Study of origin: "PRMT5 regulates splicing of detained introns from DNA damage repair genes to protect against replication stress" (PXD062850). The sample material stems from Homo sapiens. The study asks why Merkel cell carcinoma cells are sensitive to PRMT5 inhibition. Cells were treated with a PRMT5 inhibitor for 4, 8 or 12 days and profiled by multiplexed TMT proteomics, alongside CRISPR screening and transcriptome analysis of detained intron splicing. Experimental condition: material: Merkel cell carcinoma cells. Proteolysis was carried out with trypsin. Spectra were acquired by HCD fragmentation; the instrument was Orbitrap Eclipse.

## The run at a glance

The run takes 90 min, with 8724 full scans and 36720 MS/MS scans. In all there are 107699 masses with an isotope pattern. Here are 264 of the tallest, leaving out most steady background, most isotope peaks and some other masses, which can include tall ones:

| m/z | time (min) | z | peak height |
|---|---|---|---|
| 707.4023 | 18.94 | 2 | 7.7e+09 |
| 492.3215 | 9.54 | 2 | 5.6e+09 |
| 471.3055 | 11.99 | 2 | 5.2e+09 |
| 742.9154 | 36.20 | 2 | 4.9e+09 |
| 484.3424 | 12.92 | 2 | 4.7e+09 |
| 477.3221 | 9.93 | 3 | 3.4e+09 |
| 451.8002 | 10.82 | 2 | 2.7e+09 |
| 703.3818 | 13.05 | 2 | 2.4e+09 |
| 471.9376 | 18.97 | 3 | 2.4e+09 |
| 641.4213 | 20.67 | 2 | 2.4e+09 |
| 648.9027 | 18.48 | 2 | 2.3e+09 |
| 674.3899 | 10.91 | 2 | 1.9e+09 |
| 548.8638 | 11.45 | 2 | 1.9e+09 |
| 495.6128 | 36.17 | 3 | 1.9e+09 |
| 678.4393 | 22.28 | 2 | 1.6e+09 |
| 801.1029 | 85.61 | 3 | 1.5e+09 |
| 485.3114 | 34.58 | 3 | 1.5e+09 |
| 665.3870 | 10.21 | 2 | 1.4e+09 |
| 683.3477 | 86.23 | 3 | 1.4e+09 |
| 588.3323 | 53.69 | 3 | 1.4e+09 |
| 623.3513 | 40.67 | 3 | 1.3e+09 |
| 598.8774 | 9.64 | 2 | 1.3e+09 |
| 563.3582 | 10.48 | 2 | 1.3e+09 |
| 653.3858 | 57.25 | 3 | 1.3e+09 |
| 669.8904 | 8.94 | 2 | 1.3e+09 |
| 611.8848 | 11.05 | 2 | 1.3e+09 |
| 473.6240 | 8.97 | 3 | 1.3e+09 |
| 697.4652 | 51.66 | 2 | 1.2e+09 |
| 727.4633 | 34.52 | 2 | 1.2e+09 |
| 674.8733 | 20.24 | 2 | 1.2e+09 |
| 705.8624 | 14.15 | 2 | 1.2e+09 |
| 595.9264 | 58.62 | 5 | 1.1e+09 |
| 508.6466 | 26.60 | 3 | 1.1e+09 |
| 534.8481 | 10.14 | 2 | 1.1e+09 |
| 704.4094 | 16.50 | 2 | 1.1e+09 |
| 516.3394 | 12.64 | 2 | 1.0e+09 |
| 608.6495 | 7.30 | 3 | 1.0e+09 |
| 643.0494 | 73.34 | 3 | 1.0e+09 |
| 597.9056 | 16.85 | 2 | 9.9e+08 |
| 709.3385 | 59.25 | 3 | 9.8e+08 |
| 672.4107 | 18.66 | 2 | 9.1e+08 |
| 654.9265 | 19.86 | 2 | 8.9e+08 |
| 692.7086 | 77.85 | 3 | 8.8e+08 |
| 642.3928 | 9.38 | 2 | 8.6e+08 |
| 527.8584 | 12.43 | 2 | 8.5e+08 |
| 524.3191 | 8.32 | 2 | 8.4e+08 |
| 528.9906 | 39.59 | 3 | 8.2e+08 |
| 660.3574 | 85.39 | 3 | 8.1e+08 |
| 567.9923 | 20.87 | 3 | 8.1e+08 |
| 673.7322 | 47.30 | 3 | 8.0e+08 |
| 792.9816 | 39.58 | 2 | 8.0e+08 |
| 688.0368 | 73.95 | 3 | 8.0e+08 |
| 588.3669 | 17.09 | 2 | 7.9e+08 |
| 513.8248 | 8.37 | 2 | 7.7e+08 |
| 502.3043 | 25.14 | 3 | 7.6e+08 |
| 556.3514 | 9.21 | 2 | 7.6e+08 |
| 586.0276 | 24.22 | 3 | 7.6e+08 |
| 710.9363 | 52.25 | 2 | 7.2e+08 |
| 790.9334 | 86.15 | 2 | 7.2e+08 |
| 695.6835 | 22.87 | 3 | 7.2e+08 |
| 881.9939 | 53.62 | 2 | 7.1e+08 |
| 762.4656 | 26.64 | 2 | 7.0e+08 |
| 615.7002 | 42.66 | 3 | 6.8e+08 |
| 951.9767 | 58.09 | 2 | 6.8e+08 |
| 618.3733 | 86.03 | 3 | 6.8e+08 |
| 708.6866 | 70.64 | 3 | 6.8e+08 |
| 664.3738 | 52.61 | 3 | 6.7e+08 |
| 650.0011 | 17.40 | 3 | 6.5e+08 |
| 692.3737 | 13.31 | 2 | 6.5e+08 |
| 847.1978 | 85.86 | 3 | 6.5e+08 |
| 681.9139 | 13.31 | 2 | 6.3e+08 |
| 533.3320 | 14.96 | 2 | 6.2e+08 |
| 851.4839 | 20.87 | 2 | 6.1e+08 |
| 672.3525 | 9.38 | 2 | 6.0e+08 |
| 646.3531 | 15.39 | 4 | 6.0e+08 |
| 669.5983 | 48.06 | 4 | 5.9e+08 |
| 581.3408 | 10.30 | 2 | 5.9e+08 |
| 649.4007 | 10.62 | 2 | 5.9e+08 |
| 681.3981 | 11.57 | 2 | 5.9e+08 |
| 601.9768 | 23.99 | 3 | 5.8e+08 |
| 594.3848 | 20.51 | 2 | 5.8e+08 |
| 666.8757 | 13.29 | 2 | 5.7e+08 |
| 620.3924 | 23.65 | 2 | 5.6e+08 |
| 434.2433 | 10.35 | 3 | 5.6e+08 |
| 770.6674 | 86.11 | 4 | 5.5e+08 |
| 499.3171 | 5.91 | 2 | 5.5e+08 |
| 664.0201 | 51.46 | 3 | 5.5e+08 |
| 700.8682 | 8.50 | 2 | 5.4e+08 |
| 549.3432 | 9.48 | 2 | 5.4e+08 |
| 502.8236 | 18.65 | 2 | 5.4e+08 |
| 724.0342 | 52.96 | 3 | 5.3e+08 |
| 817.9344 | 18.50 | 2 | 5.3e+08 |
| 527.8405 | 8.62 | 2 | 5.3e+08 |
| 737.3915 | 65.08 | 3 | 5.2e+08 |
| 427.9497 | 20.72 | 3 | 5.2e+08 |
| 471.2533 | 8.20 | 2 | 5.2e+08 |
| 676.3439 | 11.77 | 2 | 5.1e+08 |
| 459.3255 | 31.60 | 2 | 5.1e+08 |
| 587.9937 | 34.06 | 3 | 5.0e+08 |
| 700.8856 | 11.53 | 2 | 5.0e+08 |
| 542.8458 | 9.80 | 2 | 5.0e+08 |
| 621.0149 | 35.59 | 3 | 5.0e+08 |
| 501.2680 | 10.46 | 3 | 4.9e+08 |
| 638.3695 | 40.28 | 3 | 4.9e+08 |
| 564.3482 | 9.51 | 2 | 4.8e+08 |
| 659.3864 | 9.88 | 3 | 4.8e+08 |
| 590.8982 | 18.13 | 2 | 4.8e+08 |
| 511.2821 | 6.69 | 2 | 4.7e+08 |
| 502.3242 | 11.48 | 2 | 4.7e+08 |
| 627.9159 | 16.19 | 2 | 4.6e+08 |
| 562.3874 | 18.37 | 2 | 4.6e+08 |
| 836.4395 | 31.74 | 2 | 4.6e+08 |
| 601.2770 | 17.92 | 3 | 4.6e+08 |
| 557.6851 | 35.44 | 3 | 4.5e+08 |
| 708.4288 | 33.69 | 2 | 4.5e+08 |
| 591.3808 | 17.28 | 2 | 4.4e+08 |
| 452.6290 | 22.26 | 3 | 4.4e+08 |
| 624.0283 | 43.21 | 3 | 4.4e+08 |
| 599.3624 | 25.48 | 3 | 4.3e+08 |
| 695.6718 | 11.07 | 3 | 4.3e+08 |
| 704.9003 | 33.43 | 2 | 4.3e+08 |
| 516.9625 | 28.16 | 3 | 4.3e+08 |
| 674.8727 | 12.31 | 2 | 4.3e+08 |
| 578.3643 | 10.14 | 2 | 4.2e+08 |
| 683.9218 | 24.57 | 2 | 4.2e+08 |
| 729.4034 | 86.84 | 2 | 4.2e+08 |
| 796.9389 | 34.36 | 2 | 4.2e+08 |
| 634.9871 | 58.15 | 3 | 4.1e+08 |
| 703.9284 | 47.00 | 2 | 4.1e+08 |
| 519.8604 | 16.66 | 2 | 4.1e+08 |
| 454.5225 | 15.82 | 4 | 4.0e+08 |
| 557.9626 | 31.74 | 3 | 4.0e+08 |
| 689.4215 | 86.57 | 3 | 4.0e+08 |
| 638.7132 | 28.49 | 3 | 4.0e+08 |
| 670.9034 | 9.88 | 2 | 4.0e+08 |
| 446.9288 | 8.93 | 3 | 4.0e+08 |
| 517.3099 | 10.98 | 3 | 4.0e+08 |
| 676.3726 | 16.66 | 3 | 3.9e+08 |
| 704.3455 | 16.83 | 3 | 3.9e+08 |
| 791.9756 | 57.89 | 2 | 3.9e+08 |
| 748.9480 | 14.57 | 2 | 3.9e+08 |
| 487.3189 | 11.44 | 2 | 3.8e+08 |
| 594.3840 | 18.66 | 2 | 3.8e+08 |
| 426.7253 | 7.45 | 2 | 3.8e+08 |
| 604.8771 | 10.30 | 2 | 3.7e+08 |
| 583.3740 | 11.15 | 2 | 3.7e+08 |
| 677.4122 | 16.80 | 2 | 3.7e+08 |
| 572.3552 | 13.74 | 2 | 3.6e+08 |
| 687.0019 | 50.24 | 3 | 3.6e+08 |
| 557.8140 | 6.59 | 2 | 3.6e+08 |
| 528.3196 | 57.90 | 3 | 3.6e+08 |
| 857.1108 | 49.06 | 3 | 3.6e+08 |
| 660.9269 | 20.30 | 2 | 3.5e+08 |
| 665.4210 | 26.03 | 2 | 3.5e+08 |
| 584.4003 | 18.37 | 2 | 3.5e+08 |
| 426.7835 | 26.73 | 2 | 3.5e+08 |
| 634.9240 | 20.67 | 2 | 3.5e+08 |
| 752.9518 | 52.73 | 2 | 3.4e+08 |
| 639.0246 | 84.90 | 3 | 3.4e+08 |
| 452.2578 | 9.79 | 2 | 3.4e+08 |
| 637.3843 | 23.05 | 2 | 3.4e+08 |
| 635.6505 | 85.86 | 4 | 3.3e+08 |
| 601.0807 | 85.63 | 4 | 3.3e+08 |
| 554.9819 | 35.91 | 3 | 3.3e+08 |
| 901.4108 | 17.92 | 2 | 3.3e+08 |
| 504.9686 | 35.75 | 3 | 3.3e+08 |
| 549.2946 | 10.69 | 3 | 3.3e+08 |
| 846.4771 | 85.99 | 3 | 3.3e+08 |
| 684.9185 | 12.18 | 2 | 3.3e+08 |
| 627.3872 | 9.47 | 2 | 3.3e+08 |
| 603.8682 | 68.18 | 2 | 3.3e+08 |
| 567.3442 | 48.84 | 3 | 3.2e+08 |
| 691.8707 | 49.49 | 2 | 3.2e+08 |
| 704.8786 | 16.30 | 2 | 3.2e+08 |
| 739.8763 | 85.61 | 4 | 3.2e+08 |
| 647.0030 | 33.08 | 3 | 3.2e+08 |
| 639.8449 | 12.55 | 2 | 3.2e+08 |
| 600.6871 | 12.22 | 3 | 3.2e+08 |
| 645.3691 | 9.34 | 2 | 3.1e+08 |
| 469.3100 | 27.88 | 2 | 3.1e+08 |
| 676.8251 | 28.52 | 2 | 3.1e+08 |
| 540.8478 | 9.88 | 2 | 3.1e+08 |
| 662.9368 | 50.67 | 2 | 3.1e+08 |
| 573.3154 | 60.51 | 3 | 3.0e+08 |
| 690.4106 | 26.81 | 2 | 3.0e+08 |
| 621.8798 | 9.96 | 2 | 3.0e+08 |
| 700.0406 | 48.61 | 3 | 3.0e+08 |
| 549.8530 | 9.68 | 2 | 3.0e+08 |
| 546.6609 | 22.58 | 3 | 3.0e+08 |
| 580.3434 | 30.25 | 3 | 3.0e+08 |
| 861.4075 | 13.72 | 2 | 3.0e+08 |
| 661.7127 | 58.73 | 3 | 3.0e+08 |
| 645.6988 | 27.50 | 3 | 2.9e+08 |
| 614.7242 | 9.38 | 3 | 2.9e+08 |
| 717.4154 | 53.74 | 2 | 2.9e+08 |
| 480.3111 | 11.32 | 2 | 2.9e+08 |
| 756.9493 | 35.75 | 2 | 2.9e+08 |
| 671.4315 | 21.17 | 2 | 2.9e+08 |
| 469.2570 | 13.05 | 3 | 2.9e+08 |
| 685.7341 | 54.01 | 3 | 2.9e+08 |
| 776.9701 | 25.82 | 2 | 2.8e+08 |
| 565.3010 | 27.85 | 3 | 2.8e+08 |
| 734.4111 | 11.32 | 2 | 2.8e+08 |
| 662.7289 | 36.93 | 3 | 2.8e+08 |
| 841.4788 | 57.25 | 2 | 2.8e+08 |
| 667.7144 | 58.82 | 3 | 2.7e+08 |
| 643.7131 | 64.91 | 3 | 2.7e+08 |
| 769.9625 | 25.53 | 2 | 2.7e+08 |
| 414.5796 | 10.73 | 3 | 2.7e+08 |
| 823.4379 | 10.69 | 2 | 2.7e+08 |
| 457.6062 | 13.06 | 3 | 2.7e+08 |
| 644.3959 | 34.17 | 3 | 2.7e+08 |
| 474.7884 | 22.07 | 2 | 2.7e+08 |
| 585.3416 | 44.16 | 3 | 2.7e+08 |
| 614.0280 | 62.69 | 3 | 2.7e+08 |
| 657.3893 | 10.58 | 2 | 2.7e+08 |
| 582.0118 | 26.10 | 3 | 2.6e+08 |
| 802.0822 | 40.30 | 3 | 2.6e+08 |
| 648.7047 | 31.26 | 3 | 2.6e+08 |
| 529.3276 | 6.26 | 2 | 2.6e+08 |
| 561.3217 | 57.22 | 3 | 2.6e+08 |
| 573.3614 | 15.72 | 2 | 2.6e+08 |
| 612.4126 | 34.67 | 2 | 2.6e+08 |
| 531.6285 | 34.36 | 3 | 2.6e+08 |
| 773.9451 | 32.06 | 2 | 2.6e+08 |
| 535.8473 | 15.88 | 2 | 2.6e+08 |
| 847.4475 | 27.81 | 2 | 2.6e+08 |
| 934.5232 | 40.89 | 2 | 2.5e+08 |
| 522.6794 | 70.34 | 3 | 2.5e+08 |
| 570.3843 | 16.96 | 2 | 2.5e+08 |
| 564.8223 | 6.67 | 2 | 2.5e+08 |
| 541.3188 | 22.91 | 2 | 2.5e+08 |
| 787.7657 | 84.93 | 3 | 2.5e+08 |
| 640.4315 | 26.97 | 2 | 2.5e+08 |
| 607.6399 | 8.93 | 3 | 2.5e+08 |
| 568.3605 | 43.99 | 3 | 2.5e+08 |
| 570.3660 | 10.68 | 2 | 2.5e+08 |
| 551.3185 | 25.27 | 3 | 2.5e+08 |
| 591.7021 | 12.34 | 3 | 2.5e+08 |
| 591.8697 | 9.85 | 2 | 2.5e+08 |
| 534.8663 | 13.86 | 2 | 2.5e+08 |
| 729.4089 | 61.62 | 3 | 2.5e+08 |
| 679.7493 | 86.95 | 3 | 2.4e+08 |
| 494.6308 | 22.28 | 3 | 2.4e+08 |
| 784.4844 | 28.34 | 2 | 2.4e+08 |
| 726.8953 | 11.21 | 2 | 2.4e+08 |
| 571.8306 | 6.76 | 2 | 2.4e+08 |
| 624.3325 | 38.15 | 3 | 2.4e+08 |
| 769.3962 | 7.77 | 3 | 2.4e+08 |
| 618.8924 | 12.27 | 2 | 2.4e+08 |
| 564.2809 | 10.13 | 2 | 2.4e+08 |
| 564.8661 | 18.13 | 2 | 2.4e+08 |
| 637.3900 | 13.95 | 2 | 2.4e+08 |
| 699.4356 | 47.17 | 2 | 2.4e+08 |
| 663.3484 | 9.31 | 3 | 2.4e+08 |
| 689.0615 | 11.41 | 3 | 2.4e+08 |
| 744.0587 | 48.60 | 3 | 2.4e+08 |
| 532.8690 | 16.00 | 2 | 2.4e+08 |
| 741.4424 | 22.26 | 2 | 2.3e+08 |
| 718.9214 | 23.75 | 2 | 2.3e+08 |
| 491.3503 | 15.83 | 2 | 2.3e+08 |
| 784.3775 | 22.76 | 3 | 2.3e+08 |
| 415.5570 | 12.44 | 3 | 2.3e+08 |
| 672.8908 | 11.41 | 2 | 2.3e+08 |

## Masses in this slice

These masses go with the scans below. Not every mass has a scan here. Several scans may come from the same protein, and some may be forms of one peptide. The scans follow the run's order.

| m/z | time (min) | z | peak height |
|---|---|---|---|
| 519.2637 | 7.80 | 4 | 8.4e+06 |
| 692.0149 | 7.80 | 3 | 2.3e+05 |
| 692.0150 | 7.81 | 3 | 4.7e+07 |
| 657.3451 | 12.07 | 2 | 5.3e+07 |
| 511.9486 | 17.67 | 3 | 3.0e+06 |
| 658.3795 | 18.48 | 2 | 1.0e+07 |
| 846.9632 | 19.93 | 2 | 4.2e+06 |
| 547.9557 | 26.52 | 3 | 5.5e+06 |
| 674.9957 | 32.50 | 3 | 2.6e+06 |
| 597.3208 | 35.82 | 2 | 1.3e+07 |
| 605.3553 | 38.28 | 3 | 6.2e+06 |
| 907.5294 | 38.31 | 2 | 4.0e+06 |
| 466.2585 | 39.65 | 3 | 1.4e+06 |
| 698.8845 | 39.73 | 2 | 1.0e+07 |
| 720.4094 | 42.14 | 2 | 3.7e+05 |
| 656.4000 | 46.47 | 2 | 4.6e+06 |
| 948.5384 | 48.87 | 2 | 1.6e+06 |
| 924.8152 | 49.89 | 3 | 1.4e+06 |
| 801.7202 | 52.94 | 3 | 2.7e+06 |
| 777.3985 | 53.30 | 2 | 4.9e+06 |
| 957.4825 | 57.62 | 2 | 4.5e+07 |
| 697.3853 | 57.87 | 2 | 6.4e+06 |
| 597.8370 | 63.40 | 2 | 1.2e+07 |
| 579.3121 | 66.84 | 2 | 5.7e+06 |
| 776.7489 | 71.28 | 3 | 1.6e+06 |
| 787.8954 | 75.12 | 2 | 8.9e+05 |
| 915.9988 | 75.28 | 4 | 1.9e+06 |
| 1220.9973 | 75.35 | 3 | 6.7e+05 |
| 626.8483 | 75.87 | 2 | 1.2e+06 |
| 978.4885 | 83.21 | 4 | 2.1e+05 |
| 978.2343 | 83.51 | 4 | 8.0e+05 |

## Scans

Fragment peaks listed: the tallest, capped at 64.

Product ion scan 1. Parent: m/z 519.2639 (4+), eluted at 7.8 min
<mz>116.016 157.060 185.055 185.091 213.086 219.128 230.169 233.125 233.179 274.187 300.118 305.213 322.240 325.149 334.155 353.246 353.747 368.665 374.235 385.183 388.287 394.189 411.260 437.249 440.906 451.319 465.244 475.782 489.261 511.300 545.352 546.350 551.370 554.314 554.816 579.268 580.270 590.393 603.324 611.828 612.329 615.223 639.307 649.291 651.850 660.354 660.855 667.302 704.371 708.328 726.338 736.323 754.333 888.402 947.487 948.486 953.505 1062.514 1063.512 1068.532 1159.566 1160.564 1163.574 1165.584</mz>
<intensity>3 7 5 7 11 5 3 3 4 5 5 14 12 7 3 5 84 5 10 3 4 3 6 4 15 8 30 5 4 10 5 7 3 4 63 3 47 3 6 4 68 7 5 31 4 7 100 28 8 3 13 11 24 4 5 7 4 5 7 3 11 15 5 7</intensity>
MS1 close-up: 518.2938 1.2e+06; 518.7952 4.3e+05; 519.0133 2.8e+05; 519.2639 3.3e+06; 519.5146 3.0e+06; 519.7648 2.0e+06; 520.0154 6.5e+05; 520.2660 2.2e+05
Ranking:
  [TMTpro]-C[Carbamidomethyl]DSSPDSAEDVRK[TMTpro], almost certain
Assignments: 451.319: y1 | 353.747: y3++ | 411.260: y4++ | 475.782: y5++ | 511.300: y6++ | 554.816: y7++ | 612.329: y8++ | 660.855: y9++ | 440.906: y9+++ | 704.371: y10++ | 465.244: b1 | 580.270: b2 | 667.302: b3 | 754.333: b4 | 590.393: y2-NH3 | 603.324: y8-H2O++ | 651.850: y9-H2O++ | 649.291: b3-H2O | 736.323: b4-H2O | 437.249: a1 | 639.307: a3 | 726.338: a4 | 185.091: internal SP | 213.086: internal PD | 300.118: internal SPD | 615.223: internal PDSAED | 305.213: cleaved tag

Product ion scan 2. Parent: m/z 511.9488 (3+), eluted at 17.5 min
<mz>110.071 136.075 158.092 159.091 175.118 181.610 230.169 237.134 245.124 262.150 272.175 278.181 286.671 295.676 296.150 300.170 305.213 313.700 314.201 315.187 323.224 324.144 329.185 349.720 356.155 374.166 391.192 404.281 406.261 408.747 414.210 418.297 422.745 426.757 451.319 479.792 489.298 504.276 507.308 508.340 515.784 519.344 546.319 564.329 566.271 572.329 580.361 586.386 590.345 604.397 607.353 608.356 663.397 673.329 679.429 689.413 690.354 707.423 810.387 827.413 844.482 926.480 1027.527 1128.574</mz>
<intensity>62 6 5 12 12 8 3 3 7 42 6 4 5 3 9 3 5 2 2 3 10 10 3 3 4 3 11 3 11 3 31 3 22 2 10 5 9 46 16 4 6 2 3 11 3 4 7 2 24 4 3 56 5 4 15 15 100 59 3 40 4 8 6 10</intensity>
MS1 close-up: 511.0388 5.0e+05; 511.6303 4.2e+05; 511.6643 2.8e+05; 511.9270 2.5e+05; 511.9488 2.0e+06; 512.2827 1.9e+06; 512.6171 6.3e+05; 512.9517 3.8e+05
Ranking:
  [TMTpro]-TTTVHWLESR, almost certain
Assignments: 175.118: y1 | 262.150: y2 | 391.192: y3 | 504.276: y4 | 690.354: y5 | 827.413: y6 | 414.210: y6++ | 926.480: y7 | 1027.527: y8 | 1128.574: y9 | 406.261: b1 | 507.308: b2 | 608.356: b3 | 707.423: b4 | 844.482: b5 | 422.745: b5++ | 515.784: b6++ | 572.329: b7++ | 158.092: y1-NH3 | 245.124: y2-NH3 | 374.166: y3-NH3 | 673.329: y5-NH3 | 810.387: y6-NH3 | 489.298: b2-H2O | 590.345: b3-H2O | 689.413: b4-H2O | 580.361: a3 | 679.429: a4 | 237.134: internal VH | 272.175: internal WL-CO | 296.150: internal HW-CO | 300.170: internal WL | 324.144: internal HW | 566.271: internal HWLE | 110.071: imm(H) | 159.091: imm(W) | 305.213: cleaved tag

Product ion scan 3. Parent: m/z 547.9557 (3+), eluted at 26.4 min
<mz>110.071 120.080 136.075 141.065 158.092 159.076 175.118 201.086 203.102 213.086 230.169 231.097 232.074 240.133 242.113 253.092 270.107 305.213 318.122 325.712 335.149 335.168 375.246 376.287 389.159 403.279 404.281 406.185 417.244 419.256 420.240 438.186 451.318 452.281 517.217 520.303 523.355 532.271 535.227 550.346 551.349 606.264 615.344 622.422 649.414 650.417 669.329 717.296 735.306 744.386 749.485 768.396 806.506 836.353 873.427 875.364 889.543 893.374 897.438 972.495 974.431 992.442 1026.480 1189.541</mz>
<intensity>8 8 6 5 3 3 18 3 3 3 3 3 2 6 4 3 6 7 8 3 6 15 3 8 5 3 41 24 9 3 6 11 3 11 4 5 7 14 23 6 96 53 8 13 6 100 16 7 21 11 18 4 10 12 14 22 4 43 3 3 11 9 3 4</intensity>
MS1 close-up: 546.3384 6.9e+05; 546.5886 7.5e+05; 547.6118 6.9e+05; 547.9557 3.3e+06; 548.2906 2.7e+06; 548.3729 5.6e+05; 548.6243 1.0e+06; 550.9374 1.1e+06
Ranking:
  [TMTpro]-VFVVGTEAEAC[Carbamidomethyl]R, almost certain
Assignments: 175.118: y1 | 335.149: y2 | 406.185: y3 | 535.227: y4 | 606.264: y5 | 735.306: y6 | 836.353: y7 | 893.374: y8 | 992.442: y9 | 404.281: b1 | 551.349: b2 | 650.417: b3 | 749.485: b4 | 806.506: b5 | 158.092: y1-NH3 | 318.122: y2-NH3 | 389.159: y3-NH3 | 517.217: y4-H2O | 717.296: y6-H2O | 875.364: y8-H2O | 438.186: y8-H2O++ | 974.431: y9-H2O | 889.543: b6-H2O | 376.287: a1 | 523.355: a2 | 622.422: a3 | 141.065: internal GT-H2O | 159.076: internal GT | 201.086: internal EA | 203.102: internal TE-CO | 213.086: internal TE-H2O | 231.097: internal TE | 232.074: internal AC[Carbamidomethyl] | 120.080: imm(F) | 305.213: cleaved tag

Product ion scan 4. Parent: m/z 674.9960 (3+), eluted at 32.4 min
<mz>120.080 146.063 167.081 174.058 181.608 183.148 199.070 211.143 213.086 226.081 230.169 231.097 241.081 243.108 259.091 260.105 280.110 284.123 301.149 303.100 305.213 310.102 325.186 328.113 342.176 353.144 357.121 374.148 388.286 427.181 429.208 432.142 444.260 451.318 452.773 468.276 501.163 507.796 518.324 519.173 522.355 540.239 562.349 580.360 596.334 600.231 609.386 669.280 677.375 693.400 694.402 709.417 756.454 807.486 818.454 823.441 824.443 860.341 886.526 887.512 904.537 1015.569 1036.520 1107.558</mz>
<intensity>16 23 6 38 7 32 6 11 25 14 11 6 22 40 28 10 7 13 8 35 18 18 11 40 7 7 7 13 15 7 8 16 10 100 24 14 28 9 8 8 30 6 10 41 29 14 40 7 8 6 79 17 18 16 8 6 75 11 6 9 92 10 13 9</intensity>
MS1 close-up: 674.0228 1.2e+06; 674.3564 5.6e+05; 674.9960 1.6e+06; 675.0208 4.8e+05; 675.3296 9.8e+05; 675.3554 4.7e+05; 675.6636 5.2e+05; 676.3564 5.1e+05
Ranking:
  [Acetyl]-MEESVNQMQPLNEK[TMTpro], almost certain
Assignments: 451.318: y1 | 580.360: y2 | 694.402: y3 | 807.486: y4 | 904.537: y5 | 452.773: y5++ | 174.058: b1 | 303.100: b2 | 432.142: b3 | 519.173: b4 | 860.341: b7 | 562.349: y2-H2O | 677.375: y3-NH3 | 886.526: y5-H2O | 887.512: y5-NH3 | 444.260: y5-NH3++ | 1015.569: y6-NH3 | 507.796: y6-H2O++ | 501.163: b4-H2O | 600.231: b5-H2O | 146.063: a1 | 183.148: internal PL-CO | 211.143: internal PL | 231.097: internal EE-CO | 241.081: internal EE-H2O | 243.108: internal NQ | 259.091: internal EE | 260.105: internal QM | 301.149: internal SVN | 325.186: internal PLN | 342.176: internal VNQ | 374.148: internal NQM | 429.208: internal SVNQ | 305.213: cleaved tag
Another precursor seems to contribute: [TMTpro]-YQIDPDAC[Carbamidomethyl]FSAK[TMTpro], 3+, precursor 675.02. Ions: 522.355: y2 | 596.334: b2 | 609.386: y3 | 709.417: b3 | 756.454: y4 | 824.443: b4 | 1036.520: b6 | 1107.558: b7

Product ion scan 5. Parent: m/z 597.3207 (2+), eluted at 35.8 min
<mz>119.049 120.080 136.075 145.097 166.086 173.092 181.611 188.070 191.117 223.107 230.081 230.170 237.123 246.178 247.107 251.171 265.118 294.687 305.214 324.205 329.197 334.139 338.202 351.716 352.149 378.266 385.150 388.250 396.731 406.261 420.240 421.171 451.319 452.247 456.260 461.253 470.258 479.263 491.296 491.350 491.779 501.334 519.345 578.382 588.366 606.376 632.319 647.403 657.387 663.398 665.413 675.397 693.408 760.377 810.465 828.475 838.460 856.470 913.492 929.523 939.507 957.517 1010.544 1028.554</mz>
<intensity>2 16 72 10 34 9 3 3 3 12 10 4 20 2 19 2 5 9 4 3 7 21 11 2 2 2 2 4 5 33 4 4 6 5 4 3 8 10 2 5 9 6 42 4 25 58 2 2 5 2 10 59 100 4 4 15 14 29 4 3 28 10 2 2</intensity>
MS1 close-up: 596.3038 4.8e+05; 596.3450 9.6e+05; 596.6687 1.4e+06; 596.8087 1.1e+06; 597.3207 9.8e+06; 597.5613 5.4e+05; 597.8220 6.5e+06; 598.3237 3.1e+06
Ranking:
  [TMTpro]-TISSYTAF, almost certain
Assignments: 166.086: y1 | 237.123: y2 | 406.261: b1 | 519.345: b2 | 606.376: b3 | 693.408: b4 | 856.470: b5 | 957.517: b6 | 1028.554: b7 | 501.334: b2-H2O | 588.366: b3-H2O | 675.397: b4-H2O | 838.460: b5-H2O | 939.507: b6-H2O | 1010.544: b7-H2O | 378.266: a1 | 491.350: a2 | 578.382: a3 | 665.413: a4 | 828.475: a5 | 929.523: a6 | 145.097: internal TA-CO | 173.092: internal TA | 247.107: internal YT-H2O | 265.118: internal YT | 334.139: internal SYT-H2O | 352.149: internal SYT | 120.080: imm(F) | 136.075: imm(Y) | 305.214: cleaved tag

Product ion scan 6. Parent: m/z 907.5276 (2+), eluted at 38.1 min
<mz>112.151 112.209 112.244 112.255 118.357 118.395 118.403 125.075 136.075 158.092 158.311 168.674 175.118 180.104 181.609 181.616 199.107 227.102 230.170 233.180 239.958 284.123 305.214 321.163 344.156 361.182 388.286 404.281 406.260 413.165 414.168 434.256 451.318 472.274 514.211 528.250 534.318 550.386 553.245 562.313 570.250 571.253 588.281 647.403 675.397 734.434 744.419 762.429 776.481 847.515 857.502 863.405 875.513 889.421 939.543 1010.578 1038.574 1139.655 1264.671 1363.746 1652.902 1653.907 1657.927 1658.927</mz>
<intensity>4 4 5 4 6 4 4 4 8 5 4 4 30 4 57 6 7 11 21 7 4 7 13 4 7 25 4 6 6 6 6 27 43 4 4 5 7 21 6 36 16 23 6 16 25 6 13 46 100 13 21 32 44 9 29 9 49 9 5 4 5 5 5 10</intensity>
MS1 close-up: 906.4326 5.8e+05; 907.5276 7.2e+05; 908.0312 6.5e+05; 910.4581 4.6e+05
Ranking:
  [TMTpro]-EQISLYPEVK[TMTpro], almost certain
Assignments: 451.318: y1 | 550.386: y2 | 776.481: y4 | 939.543: y5 | 1139.655: y7 | 434.256: b1 | 562.313: b2 | 675.397: b3 | 762.429: b4 | 875.513: b5 | 1038.574: b6 | 1264.671: b8 | 1363.746: b9 | 744.419: b4-H2O | 857.502: b5-H2O | 406.260: a1 | 534.318: a2 | 647.403: a3 | 734.434: a4 | 847.515: a5 | 1010.578: a6 | 199.107: internal PE-CO | 227.102: internal PE | 136.075: imm(Y) | 305.214: cleaved tag

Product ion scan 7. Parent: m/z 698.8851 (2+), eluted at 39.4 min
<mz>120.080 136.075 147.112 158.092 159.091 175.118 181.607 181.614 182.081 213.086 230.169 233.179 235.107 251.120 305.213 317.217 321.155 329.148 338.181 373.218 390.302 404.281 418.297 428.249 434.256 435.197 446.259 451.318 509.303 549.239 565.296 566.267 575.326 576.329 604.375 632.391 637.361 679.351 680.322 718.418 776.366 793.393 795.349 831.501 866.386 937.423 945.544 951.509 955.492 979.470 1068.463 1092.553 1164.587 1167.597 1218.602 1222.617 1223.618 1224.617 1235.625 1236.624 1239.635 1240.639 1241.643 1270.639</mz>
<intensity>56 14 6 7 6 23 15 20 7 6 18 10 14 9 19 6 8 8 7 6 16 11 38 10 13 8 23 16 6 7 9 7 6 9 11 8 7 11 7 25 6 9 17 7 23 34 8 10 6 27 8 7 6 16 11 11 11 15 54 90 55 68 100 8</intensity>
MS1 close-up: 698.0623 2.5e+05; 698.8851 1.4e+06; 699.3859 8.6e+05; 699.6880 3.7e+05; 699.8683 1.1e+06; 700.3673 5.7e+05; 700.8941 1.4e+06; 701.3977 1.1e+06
Ranking:
  [TMTpro]-LWNLNNYR, almost certain
Assignments: 175.118: y1 | 338.181: y2 | 566.267: y4 | 679.351: y5 | 793.393: y6 | 979.470: y7 | 418.297: b1 | 604.375: b2 | 718.418: b3 | 831.501: b4 | 945.544: b5 | 158.092: y1-NH3 | 321.155: y2-NH3 | 435.197: y3-NH3 | 549.239: y4-NH3 | 776.366: y6-NH3 | 390.302: a1 | 136.075: imm(Y) | 159.091: imm(W) | 305.213: cleaved tag

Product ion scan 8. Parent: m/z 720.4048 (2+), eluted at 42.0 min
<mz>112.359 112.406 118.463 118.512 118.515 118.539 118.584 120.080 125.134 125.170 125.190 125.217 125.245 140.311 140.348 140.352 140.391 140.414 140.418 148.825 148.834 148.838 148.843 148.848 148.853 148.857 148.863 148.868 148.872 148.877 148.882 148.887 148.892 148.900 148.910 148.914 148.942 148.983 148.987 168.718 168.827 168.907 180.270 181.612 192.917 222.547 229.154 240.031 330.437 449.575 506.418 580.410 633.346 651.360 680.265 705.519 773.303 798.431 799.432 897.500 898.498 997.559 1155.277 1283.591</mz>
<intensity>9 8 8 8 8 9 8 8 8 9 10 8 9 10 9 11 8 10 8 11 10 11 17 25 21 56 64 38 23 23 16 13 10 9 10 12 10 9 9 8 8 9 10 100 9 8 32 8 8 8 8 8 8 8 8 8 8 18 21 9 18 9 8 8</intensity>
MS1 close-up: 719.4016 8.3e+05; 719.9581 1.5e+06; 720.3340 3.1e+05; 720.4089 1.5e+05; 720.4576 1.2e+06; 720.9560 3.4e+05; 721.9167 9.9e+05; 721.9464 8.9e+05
Ranking:
  [TMTpro]-STGTFVVSQPL, about even
Assignments: 229.154: y2 | 651.360: b4 | 798.431: b5 | 897.500: b6 | 633.346: b4-H2O | 120.080: imm(F)

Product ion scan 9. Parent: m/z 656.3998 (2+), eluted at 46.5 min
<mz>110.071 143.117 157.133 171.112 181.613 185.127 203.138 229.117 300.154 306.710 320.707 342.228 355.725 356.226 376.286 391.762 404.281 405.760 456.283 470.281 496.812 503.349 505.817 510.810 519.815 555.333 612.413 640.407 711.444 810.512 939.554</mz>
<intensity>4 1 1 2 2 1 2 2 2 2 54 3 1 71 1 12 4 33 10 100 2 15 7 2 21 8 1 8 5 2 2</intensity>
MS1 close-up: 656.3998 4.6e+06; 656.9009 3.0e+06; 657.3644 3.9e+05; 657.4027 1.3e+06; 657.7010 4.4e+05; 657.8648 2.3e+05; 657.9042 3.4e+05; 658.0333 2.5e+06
Ranking:
  [TMTpro]-VVHAVEVALA, almost certain
Assignments: 203.138: y2 | 404.281: b1 | 503.349: b2 | 640.407: b3 | 711.444: b4 | 810.512: b5 | 405.760: b5++ | 939.554: b6 | 470.281: b6++ | 519.815: b7++ | 555.333: b8++ | 185.127: y2-H2O | 510.810: b7-H2O++ | 376.286: a1 | 612.413: a3 | 143.117: internal AV-CO | 171.112: internal AV | 229.117: internal VE | 300.154: internal AVE | 110.071: imm(H)

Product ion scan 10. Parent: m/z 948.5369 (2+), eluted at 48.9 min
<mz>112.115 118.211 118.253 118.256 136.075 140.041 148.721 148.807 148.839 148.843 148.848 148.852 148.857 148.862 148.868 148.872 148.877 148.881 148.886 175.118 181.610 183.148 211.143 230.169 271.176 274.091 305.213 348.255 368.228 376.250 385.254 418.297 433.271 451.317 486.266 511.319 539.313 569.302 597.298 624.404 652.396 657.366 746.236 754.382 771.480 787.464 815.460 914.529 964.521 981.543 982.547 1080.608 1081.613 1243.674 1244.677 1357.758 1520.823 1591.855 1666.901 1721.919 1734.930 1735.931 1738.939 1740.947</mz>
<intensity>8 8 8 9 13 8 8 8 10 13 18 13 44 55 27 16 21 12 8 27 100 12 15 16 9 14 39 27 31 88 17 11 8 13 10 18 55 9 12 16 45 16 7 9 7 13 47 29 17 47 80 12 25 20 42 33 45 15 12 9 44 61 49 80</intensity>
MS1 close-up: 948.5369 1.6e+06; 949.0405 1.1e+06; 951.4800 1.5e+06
Ranking:
  [TMTpro]-AYLYVPLNGSQPIR with an M+1 precursor, almost certain
Assignments: 175.118: y1 | 385.254: y3 | 657.366: y6 | 981.543: y9 | 1080.608: y10 | 1243.674: y11 | 376.250: b1 | 539.313: b2 | 652.396: b3 | 815.460: b4 | 914.529: b5 | 271.176: y2-NH3 | 368.228: y3-NH3 | 754.382: y7-NH3 | 964.521: y9-NH3 | 348.255: a1 | 511.319: a2 | 624.404: a3 | 787.464: a4 | 597.298: internal PLNGSQ | 136.075: imm(Y) | 305.213: cleaved tag | 982.547: y9 13C | 1081.613: y10 13C | 1244.677: y11 13C

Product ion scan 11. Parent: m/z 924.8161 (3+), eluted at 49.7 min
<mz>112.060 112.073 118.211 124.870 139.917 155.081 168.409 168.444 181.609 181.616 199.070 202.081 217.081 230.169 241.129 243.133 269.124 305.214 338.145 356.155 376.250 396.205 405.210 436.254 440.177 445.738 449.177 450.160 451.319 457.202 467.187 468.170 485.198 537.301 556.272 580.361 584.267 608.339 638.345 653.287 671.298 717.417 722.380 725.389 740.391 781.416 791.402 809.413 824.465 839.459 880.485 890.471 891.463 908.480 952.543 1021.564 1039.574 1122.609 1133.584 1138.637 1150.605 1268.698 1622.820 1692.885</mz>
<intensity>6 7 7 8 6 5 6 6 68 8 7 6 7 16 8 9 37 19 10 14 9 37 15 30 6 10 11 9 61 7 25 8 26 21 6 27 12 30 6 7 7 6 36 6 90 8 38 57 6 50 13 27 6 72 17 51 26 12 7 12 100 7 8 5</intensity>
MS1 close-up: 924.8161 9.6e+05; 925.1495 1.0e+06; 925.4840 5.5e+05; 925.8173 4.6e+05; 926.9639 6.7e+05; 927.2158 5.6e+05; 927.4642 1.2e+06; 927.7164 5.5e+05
Ranking:
  [TMTpro]-MTANSVLEPGNSEVSLVC[Carbamidomethyl]EK[TMTpro], almost certain
Assignments: 451.319: y1 | 580.361: y2 | 740.391: y3 | 839.459: y4 | 952.543: y5 | 1039.574: y6 | 1138.637: y7 | 1622.820: y12 | 436.254: b1 | 537.301: b2 | 608.339: b3 | 722.380: b4 | 809.413: b5 | 908.480: b6 | 1021.564: b7 | 1150.605: b8 | 791.402: b5-H2O | 890.471: b6-H2O | 1133.584: b8-NH3 | 781.416: a5 | 880.485: a6 | 1122.609: a8 | 155.081: internal PG | 199.070: internal SE-H2O | 202.081: internal NS | 217.081: internal SE | 243.133: internal LE | 269.124: internal PGN | 356.155: internal PGNS | 485.198: internal PGNSE | 584.267: internal PGNSEV | 305.214: cleaved tag

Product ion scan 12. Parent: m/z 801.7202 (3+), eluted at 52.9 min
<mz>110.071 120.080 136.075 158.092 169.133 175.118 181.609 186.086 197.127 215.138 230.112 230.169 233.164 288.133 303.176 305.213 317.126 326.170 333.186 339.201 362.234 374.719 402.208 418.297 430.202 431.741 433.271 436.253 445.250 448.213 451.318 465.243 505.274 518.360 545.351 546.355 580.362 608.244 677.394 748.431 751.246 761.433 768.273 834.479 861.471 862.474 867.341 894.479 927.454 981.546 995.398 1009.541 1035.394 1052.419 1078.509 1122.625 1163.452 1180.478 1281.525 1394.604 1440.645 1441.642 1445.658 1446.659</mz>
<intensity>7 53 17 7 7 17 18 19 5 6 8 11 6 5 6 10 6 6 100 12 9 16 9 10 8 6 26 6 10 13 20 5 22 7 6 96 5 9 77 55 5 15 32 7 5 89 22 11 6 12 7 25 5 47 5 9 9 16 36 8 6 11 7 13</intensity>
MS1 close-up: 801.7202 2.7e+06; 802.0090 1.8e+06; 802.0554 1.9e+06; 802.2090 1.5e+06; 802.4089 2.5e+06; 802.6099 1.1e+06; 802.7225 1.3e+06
Ranking:
  [TMTpro]-GALMANFLTQGQVC[Carbamidomethyl]C[Carbamidomethyl]N[Deamidated]GTR, almost certain
Assignments: 175.118: y1 | 333.186: y3 | 448.213: y4 | 608.244: y5 | 768.273: y6 | 867.341: y7 | 995.398: y8 | 1052.419: y9 | 1180.478: y10 | 1281.525: y11 | 1394.604: y12 | 362.234: b1 | 433.271: b2 | 546.355: b3 | 677.394: b4 | 748.431: b5 | 862.474: b6 | 1009.541: b7 | 1122.625: b8 | 158.092: y1-NH3 | 430.202: y4-H2O | 751.246: y6-NH3 | 1035.394: y9-NH3 | 1163.452: y10-NH3 | 518.360: a3 | 834.479: a6 | 981.546: a7 | 186.086: internal AN | 197.127: internal LT-H2O | 215.138: internal LT | 230.112: internal TQ | 317.126: internal MAN | 120.080: imm(F) | 305.213: cleaved tag

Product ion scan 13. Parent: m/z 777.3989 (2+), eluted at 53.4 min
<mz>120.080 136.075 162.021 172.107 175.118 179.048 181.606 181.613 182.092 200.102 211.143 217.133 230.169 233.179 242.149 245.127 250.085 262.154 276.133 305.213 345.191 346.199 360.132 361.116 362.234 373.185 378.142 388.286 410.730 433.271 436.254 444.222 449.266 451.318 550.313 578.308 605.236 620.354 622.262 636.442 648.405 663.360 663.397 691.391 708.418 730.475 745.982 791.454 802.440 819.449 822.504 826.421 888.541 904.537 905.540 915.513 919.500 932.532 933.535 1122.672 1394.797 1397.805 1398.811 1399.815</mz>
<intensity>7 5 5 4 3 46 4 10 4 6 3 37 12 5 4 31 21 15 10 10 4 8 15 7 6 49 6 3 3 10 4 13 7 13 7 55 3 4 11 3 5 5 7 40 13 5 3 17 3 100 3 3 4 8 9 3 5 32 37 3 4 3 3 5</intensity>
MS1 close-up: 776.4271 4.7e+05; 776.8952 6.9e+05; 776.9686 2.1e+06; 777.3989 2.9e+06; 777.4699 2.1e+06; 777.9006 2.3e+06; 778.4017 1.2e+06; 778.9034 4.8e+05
Ranking:
  [TMTpro]-GSELQLPFQAC[Carbamidomethyl], almost certain
Assignments: 179.048: y1 | 250.085: y2 | 378.142: y3 | 622.262: y5 | 362.234: b1 | 449.266: b2 | 578.308: b3 | 691.391: b4 | 819.449: b5 | 932.532: b6 | 360.132: y3-H2O | 361.116: y3-NH3 | 605.236: y5-NH3 | 915.513: b6-NH3 | 550.313: a3 | 663.397: a4 | 791.454: a5 | 904.537: a6 | 172.107: internal QA-CO | 200.102: internal QA | 211.143: internal LP | 217.133: internal PF-CO | 242.149: internal LQ | 245.127: internal PF | 276.133: internal FQ | 373.185: internal PFQ | 444.222: internal PFQA | 120.080: imm(F) | 305.213: cleaved tag | 905.540: a6 13C | 933.535: b6 13C

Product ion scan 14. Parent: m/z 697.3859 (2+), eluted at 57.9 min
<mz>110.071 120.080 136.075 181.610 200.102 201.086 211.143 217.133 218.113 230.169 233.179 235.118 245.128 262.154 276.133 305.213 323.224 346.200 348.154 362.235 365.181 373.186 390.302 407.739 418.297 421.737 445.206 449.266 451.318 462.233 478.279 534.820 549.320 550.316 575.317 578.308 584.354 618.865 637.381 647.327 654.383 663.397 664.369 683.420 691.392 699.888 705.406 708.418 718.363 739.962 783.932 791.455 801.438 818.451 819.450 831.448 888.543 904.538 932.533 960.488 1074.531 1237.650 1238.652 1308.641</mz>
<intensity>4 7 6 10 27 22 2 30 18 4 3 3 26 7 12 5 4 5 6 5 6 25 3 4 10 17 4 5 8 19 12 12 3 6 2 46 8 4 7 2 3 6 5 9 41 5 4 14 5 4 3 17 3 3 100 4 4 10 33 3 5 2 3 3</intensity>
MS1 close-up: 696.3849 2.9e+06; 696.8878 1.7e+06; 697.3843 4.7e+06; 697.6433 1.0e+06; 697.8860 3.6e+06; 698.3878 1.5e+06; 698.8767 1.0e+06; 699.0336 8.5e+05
Against scan 13, this peptide measures about 160.03 Da lighter. The peaks in common include scan 13's b1, b2, b3, b4, b5 and b6. Shifted by that mass: scan 13's y3 to 218.113 (y2 here), y5 to 462.233 (y4 here).
Ranking:
  [TMTpro]-GSELQLPFQA, almost certain
Assignments: 218.113: y2 | 365.181: y3 | 462.233: y4 | 575.317: y5 | 362.235: b1 | 449.266: b2 | 578.308: b3 | 691.392: b4 | 819.450: b5 | 932.533: b6 | 200.102: y2-H2O | 201.086: y2-NH3 | 348.154: y3-NH3 | 445.206: y4-NH3 | 801.438: b5-H2O | 550.316: a3 | 663.397: a4 | 791.455: a5 | 904.538: a6 | 211.143: internal LP | 217.133: internal PF-CO | 245.128: internal PF | 276.133: internal FQ | 373.186: internal PFQ | 120.080: imm(F) | 305.213: cleaved tag

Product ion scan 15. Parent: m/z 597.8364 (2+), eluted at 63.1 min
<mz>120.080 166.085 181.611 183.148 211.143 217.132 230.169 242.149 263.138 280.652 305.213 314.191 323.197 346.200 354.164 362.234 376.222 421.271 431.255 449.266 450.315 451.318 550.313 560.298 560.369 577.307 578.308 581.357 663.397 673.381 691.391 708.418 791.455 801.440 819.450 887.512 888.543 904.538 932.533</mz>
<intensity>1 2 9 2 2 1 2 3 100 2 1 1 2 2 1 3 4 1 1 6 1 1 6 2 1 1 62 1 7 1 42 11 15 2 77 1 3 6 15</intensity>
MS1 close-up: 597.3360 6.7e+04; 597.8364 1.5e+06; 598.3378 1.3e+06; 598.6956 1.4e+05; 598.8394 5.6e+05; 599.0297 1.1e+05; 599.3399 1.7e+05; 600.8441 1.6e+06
Against scan 14, this peptide measures about 199.10 Da lighter. Shared peaks include that scan's b1, b2, b3, b4, b5 and b6. Shifted by that mass: that scan's y3 to 166.085 (y1 here), y4 to 263.138 (y2 here), y5 to 376.222 (y3 here).
Ranking:
  [TMTpro]-GSELQLPF, almost certain
Assignments: 166.085: y1 | 263.138: y2 | 376.222: y3 | 362.234: b1 | 449.266: b2 | 578.308: b3 | 691.391: b4 | 819.450: b5 | 932.533: b6 | 431.255: b2-H2O | 560.298: b3-H2O | 673.381: b4-H2O | 801.440: b5-H2O | 421.271: a2 | 550.313: a3 | 663.397: a4 | 791.455: a5 | 904.538: a6 | 183.148: internal LP-CO | 211.143: internal LP | 242.149: internal LQ | 120.080: imm(F) | 305.213: cleaved tag

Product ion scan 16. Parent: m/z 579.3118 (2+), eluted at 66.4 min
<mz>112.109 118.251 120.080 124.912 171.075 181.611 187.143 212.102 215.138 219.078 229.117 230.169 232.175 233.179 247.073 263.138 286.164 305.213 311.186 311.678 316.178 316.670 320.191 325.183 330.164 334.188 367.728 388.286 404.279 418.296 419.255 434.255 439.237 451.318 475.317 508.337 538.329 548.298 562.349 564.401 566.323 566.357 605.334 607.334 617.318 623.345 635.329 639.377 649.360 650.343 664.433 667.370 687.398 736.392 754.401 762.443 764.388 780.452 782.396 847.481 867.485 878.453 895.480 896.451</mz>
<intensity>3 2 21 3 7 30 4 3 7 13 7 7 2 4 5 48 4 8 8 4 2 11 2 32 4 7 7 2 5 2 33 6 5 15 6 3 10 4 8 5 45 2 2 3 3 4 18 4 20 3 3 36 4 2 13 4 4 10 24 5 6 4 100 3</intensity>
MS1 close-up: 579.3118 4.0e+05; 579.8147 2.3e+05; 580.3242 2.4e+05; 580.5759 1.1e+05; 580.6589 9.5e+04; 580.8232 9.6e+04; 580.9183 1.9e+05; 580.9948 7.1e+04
Ranking:
  [TMTpro]-NFTLDMI, highly likely
Assignments: 263.138: y2 | 419.255: b1 | 566.323: b2 | 667.370: b3 | 780.452: b4 | 895.480: b5 | 649.360: b3-H2O | 650.343: b3-NH3 | 762.443: b4-H2O | 878.453: b5-NH3 | 538.329: a2 | 639.377: a3 | 867.485: a5 | 187.143: internal TL-CO | 215.138: internal TL | 219.078: internal DM-CO | 229.117: internal LD | 247.073: internal DM | 330.164: internal TLD | 120.080: imm(F) | 305.213: cleaved tag

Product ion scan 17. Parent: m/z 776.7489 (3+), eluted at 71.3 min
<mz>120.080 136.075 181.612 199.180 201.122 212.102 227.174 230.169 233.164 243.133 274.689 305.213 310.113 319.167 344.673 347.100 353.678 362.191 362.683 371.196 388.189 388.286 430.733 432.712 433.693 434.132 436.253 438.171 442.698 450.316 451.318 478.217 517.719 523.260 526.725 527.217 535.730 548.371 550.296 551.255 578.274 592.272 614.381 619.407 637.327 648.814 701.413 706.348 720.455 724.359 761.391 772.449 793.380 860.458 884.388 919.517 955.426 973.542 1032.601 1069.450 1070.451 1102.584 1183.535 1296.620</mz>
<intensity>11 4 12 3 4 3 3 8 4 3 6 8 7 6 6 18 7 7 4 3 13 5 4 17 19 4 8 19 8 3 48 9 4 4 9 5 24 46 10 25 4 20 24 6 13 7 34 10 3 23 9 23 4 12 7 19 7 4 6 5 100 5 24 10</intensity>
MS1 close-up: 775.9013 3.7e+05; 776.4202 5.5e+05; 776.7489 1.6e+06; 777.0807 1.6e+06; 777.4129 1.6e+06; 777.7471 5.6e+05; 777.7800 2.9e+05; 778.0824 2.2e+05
Ranking:
  [TMTpro]-MNSSC[Carbamidomethyl]ADILLFASYK[TMTpro], highly likely
Assignments: 451.318: y1 | 614.381: y2 | 701.413: y3 | 772.449: y4 | 919.517: y5 | 1032.601: y6 | 436.253: b1 | 550.296: b2 | 637.327: b3 | 724.359: b4 | 884.388: b5 | 955.426: b6 | 1070.451: b7 | 1183.535: b8 | 1296.620: b9 | 706.348: b4-H2O | 199.180: internal IL-CO | 227.174: internal IL | 347.100: internal C[Carbamidomethyl]AD | 434.132: internal SC[Carbamidomethyl]AD | 120.080: imm(F) | 136.075: imm(Y) | 305.213: cleaved tag

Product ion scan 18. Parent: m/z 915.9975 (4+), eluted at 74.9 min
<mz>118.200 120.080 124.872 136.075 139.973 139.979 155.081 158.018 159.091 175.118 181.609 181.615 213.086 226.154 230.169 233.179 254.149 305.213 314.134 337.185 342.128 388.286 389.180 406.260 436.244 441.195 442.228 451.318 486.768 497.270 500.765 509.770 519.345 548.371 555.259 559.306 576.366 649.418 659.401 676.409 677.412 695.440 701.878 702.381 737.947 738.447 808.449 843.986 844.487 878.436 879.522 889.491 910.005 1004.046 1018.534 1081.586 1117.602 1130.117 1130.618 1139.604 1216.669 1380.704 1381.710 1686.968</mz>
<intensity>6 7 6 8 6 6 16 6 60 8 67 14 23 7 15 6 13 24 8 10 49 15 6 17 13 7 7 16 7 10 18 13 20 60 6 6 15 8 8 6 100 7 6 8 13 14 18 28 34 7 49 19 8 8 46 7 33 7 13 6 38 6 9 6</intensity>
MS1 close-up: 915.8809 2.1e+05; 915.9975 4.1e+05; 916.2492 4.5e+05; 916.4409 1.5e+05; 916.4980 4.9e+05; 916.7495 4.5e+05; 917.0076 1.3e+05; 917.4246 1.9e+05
Ranking:
  [TMTpro]-TLGTPDEVVWPGVTSMPDYK[TMTpro]PSFPK[TMTpro], almost certain
Assignments: 451.318: y1 | 548.371: y2 | 695.440: y3 | 879.522: y5 | 737.947: y7++ | 1686.968: y9 | 843.986: y9++ | 1081.586: y14++ | 1130.117: y15++ | 406.260: b1 | 519.345: b2 | 576.366: b3 | 677.412: b4 | 889.491: b6 | 1018.534: b7 | 1117.602: b8 | 1216.669: b9 | 659.401: b4-H2O | 649.418: a4 | 155.081: internal PG | 213.086: internal PD | 254.149: internal PGV | 314.134: internal TPD | 342.128: internal PDE | 441.195: internal PDEV | 442.228: internal PGVTS | 808.449: internal PDYK[TMTpro] | 120.080: imm(F) | 136.075: imm(Y) | 159.091: imm(W) | 305.213: cleaved tag | 738.447: y7++ 13C | 844.487: y9++ 13C | 1130.618: y15++ 13C

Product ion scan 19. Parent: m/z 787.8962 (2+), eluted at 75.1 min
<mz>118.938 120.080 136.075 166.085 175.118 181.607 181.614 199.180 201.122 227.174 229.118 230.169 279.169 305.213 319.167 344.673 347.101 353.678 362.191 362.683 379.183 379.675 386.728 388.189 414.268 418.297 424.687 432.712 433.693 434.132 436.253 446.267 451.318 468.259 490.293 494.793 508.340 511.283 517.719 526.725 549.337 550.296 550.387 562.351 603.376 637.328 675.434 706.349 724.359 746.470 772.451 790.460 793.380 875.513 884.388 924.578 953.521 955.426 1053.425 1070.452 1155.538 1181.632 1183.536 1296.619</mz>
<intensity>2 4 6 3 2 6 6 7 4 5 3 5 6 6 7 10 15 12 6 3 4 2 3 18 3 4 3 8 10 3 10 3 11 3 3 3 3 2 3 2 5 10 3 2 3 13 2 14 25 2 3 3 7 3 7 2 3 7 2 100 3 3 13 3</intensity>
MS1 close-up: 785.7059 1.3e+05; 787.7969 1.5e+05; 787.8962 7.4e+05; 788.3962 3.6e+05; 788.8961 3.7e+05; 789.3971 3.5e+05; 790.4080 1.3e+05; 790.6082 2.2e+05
Relative to scan 17, the neutral mass is about 753.45 Da lighter. The peaks in common include that scan's b2, b3, b4, b5, b6, b7, b8 and b9.
Ranking:
  [TMTpro]-MNSSC[Carbamidomethyl]ADILLF, almost certain
Assignments: 166.085: y1 | 279.169: y2 | 436.253: b1 | 550.296: b2 | 637.328: b3 | 724.359: b4 | 884.388: b5 | 955.426: b6 | 1070.452: b7 | 1183.536: b8 | 1296.619: b9 | 706.349: b4-H2O | 1053.425: b7-NH3 | 1155.538: a8 | 199.180: internal IL-CO | 201.122: internal DI-CO | 227.174: internal IL | 229.118: internal DI | 347.101: internal C[Carbamidomethyl]AD | 434.132: internal SC[Carbamidomethyl]AD | 120.080: imm(F) | 305.213: cleaved tag

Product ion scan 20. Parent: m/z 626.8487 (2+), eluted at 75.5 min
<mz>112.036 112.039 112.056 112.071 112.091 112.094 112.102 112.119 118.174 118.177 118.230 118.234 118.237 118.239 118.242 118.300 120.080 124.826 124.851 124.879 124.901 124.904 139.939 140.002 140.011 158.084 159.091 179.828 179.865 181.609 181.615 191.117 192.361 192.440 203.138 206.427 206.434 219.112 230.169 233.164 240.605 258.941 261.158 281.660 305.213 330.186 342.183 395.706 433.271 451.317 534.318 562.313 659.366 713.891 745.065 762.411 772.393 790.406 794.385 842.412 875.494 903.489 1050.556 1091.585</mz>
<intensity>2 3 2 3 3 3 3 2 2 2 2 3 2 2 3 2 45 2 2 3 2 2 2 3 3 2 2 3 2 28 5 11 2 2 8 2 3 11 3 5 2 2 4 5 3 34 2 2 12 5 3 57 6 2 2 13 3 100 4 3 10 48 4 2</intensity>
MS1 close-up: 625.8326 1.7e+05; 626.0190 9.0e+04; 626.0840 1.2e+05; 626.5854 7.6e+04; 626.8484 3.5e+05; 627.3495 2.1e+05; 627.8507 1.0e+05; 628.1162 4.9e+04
Ranking:
  [TMTpro]-QEPMLFAL, almost certain
Assignments: 203.138: y2 | 433.271: b1 | 562.313: b2 | 659.366: b3 | 790.406: b4 | 903.489: b5 | 1050.556: b6 | 772.393: b4-H2O | 534.318: a2 | 762.411: a4 | 875.494: a5 | 191.117: internal FA-CO | 219.112: internal FA | 233.164: internal LF-CO | 261.158: internal LF | 342.183: internal PML | 120.080: imm(F) | 305.213: cleaved tag

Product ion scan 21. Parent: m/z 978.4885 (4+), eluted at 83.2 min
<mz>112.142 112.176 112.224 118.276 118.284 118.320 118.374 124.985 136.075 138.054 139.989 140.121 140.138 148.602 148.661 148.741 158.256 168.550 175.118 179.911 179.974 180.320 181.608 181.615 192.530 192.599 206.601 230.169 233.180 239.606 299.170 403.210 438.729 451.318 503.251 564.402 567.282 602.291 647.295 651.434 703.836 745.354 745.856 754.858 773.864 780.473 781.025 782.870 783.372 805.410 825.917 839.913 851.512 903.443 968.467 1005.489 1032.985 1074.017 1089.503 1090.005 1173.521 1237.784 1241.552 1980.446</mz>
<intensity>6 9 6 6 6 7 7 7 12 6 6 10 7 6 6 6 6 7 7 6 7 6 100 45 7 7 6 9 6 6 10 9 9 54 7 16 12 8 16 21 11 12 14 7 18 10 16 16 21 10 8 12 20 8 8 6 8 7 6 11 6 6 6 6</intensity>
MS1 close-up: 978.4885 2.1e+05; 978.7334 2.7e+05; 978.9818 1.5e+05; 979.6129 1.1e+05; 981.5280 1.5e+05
Ranking:
  [TMTpro]-EFSHAEQC[Carbamidomethyl]LTGLQEENYSSALSC[Carbamidomethyl]IAESLK[TMTpro] with an M+1 precursor, highly likely
Assignments: 451.318: y1 | 564.402: y2 | 651.434: y3 | 780.473: y4 | 851.512: y5 | 805.410: b4 | 403.210: b4++ | 438.729: b5++ | 1005.489: b6 | 503.251: b6++ | 567.282: b7++ | 647.295: b8++ | 703.836: b9++ | 782.870: b11++ | 903.443: b13++ | 1089.503: b16++ | 745.354: b10-H2O++ | 773.864: b11-H2O++ | 299.170: internal GLQ | 136.075: imm(Y) | 745.856: b10-H2O++ 13C | 783.372: b11++ 13C | 1090.005: b16++ 13C

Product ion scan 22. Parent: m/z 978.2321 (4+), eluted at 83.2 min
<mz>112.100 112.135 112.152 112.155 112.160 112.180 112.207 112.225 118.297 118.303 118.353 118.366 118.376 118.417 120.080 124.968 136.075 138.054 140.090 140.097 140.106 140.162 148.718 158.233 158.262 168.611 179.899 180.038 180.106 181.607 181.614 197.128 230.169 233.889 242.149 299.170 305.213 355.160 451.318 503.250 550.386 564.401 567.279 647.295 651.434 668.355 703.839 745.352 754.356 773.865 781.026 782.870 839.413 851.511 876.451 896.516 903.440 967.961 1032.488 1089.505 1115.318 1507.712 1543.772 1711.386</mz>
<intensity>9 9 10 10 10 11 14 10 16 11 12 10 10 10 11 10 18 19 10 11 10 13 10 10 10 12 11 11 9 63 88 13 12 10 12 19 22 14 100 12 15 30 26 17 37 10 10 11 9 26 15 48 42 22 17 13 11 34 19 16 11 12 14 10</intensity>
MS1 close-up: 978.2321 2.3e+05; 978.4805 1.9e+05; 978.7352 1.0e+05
Ranking:
  [TMTpro]-EFSHAEQC[Carbamidomethyl]LTGLQEENYSSALSC[Carbamidomethyl]IAESLK[TMTpro], almost certain
Assignments: 451.318: y1 | 564.401: y2 | 651.434: y3 | 851.511: y5 | 668.355: b3 | 876.451: b5 | 503.250: b6++ | 567.279: b7++ | 647.295: b8++ | 703.839: b9++ | 1507.712: b10 | 754.356: b10++ | 782.870: b11++ | 839.413: b12++ | 903.440: b13++ | 967.961: b14++ | 1032.488: b15++ | 1089.505: b16++ | 745.352: b10-H2O++ | 773.865: b11-H2O++ | 242.149: internal LQ | 299.170: internal GLQ | 120.080: imm(F) | 136.075: imm(Y) | 305.213: cleaved tag

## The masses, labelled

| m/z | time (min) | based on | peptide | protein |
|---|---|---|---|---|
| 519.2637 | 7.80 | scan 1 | [TMTpro]-C[Carbamidomethyl]DSSPDSAEDVRK[TMTpro] | AHSG of Bos taurus, a contaminant |
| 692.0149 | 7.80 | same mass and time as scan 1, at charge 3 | [TMTpro]-C[Carbamidomethyl]DSSPDSAEDVRK[TMTpro] | AHSG of Bos taurus, a contaminant |
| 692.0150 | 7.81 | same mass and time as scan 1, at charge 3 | [TMTpro]-C[Carbamidomethyl]DSSPDSAEDVRK[TMTpro] | AHSG of Bos taurus, a contaminant |
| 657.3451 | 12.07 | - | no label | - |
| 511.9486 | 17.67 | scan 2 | [TMTpro]-TTTVHWLESR | PRPF8 |
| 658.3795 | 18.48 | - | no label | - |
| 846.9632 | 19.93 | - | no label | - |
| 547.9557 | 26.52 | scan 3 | [TMTpro]-VFVVGTEAEAC[Carbamidomethyl]R | SCAF1 |
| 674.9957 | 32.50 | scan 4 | [Acetyl]-MEESVNQMQPLNEK[TMTpro] | RO60 |
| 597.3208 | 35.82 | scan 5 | [TMTpro]-TISSYTAF | PRPF8 |
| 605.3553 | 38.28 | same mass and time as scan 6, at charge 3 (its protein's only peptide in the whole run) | [TMTpro]-EQISLYPEVK[TMTpro] | NDUFAF4 (rests on one peptide) |
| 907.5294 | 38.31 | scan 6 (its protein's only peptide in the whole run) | [TMTpro]-EQISLYPEVK[TMTpro] | NDUFAF4 (rests on one peptide) |
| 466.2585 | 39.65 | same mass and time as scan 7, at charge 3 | [TMTpro]-LWNLNNYR | PRPF8 |
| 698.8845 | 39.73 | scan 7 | [TMTpro]-LWNLNNYR | PRPF8 |
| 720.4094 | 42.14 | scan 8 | [TMTpro]-STGTFVVSQPL (uncertain) | ALDH9A1, if the peptide is right |
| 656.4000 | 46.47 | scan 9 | [TMTpro]-VVHAVEVALA | AHSG of Bos taurus, a contaminant |
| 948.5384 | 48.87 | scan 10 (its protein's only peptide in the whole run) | [TMTpro]-AYLYVPLNGSQPIR with an M+1 precursor | FAM221A (rests on one peptide) |
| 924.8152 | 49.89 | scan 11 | [TMTpro]-MTANSVLEPGNSEVSLVC[Carbamidomethyl]EK[TMTpro] | RO60 |
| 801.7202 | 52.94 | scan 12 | [TMTpro]-GALMANFLTQGQVC[Carbamidomethyl]C[Carbamidomethyl]N[Deamidated]GTR | ALDH9A1 |
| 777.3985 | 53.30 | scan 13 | [TMTpro]-GSELQLPFQAC[Carbamidomethyl] | PRPF8 |
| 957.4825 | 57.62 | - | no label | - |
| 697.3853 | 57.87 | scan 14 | [TMTpro]-GSELQLPFQA | PRPF8 |
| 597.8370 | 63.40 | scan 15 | [TMTpro]-GSELQLPF | PRPF8 |
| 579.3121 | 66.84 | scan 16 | [TMTpro]-NFTLDMI | RO60 |
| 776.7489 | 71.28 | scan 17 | [TMTpro]-MNSSC[Carbamidomethyl]ADILLFASYK[TMTpro] | PRPF8 |
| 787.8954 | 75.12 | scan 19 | [TMTpro]-MNSSC[Carbamidomethyl]ADILLF | PRPF8 |
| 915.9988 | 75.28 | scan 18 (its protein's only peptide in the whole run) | [TMTpro]-TLGTPDEVVWPGVTSMPDYK[TMTpro]PSFPK[TMTpro] | CDK2 (rests on one peptide) |
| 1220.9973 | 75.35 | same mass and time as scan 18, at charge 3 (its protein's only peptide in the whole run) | [TMTpro]-TLGTPDEVVWPGVTSMPDYK[TMTpro]PSFPK[TMTpro] | CDK2 (rests on one peptide) |
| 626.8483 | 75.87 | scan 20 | [TMTpro]-QEPMLFAL | RO60 |
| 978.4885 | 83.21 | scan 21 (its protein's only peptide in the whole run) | [TMTpro]-EFSHAEQC[Carbamidomethyl]LTGLQEENYSSALSC[Carbamidomethyl]IAESLK[TMTpro] with an M+1 precursor | INTS7 (rests on one peptide) |
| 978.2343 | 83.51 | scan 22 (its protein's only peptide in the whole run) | [TMTpro]-EFSHAEQC[Carbamidomethyl]LTGLQEENYSSALSC[Carbamidomethyl]IAESLK[TMTpro] | INTS7 (rests on one peptide) |

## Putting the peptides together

- Scans 1 and 9: 2 peptides of Alpha-2-HS-glycoprotein (AHSG, P12763, Bos taurus), a common contaminant. These scans cover residues 132-144 and 160-169 of its 359 residues.
- Scans 2, 5, 7, 13, 14, 15, 17 and 19: 8 peptides of Pre-mRNA-processing-splicing factor 8 (PRPF8, Q6P2Q9). These scans cover residues 811-820, 1464-1471, 1622-1636, 1886-1896 and 1926-1933 of its 2335 residues.
- Scans 4, 11, 16 and 20: 4 peptides of RNA-binding protein RO60 (RO60, P10155). These scans cover residues 1-14, 89-96, 288-307 and 532-538 of its 538 residues.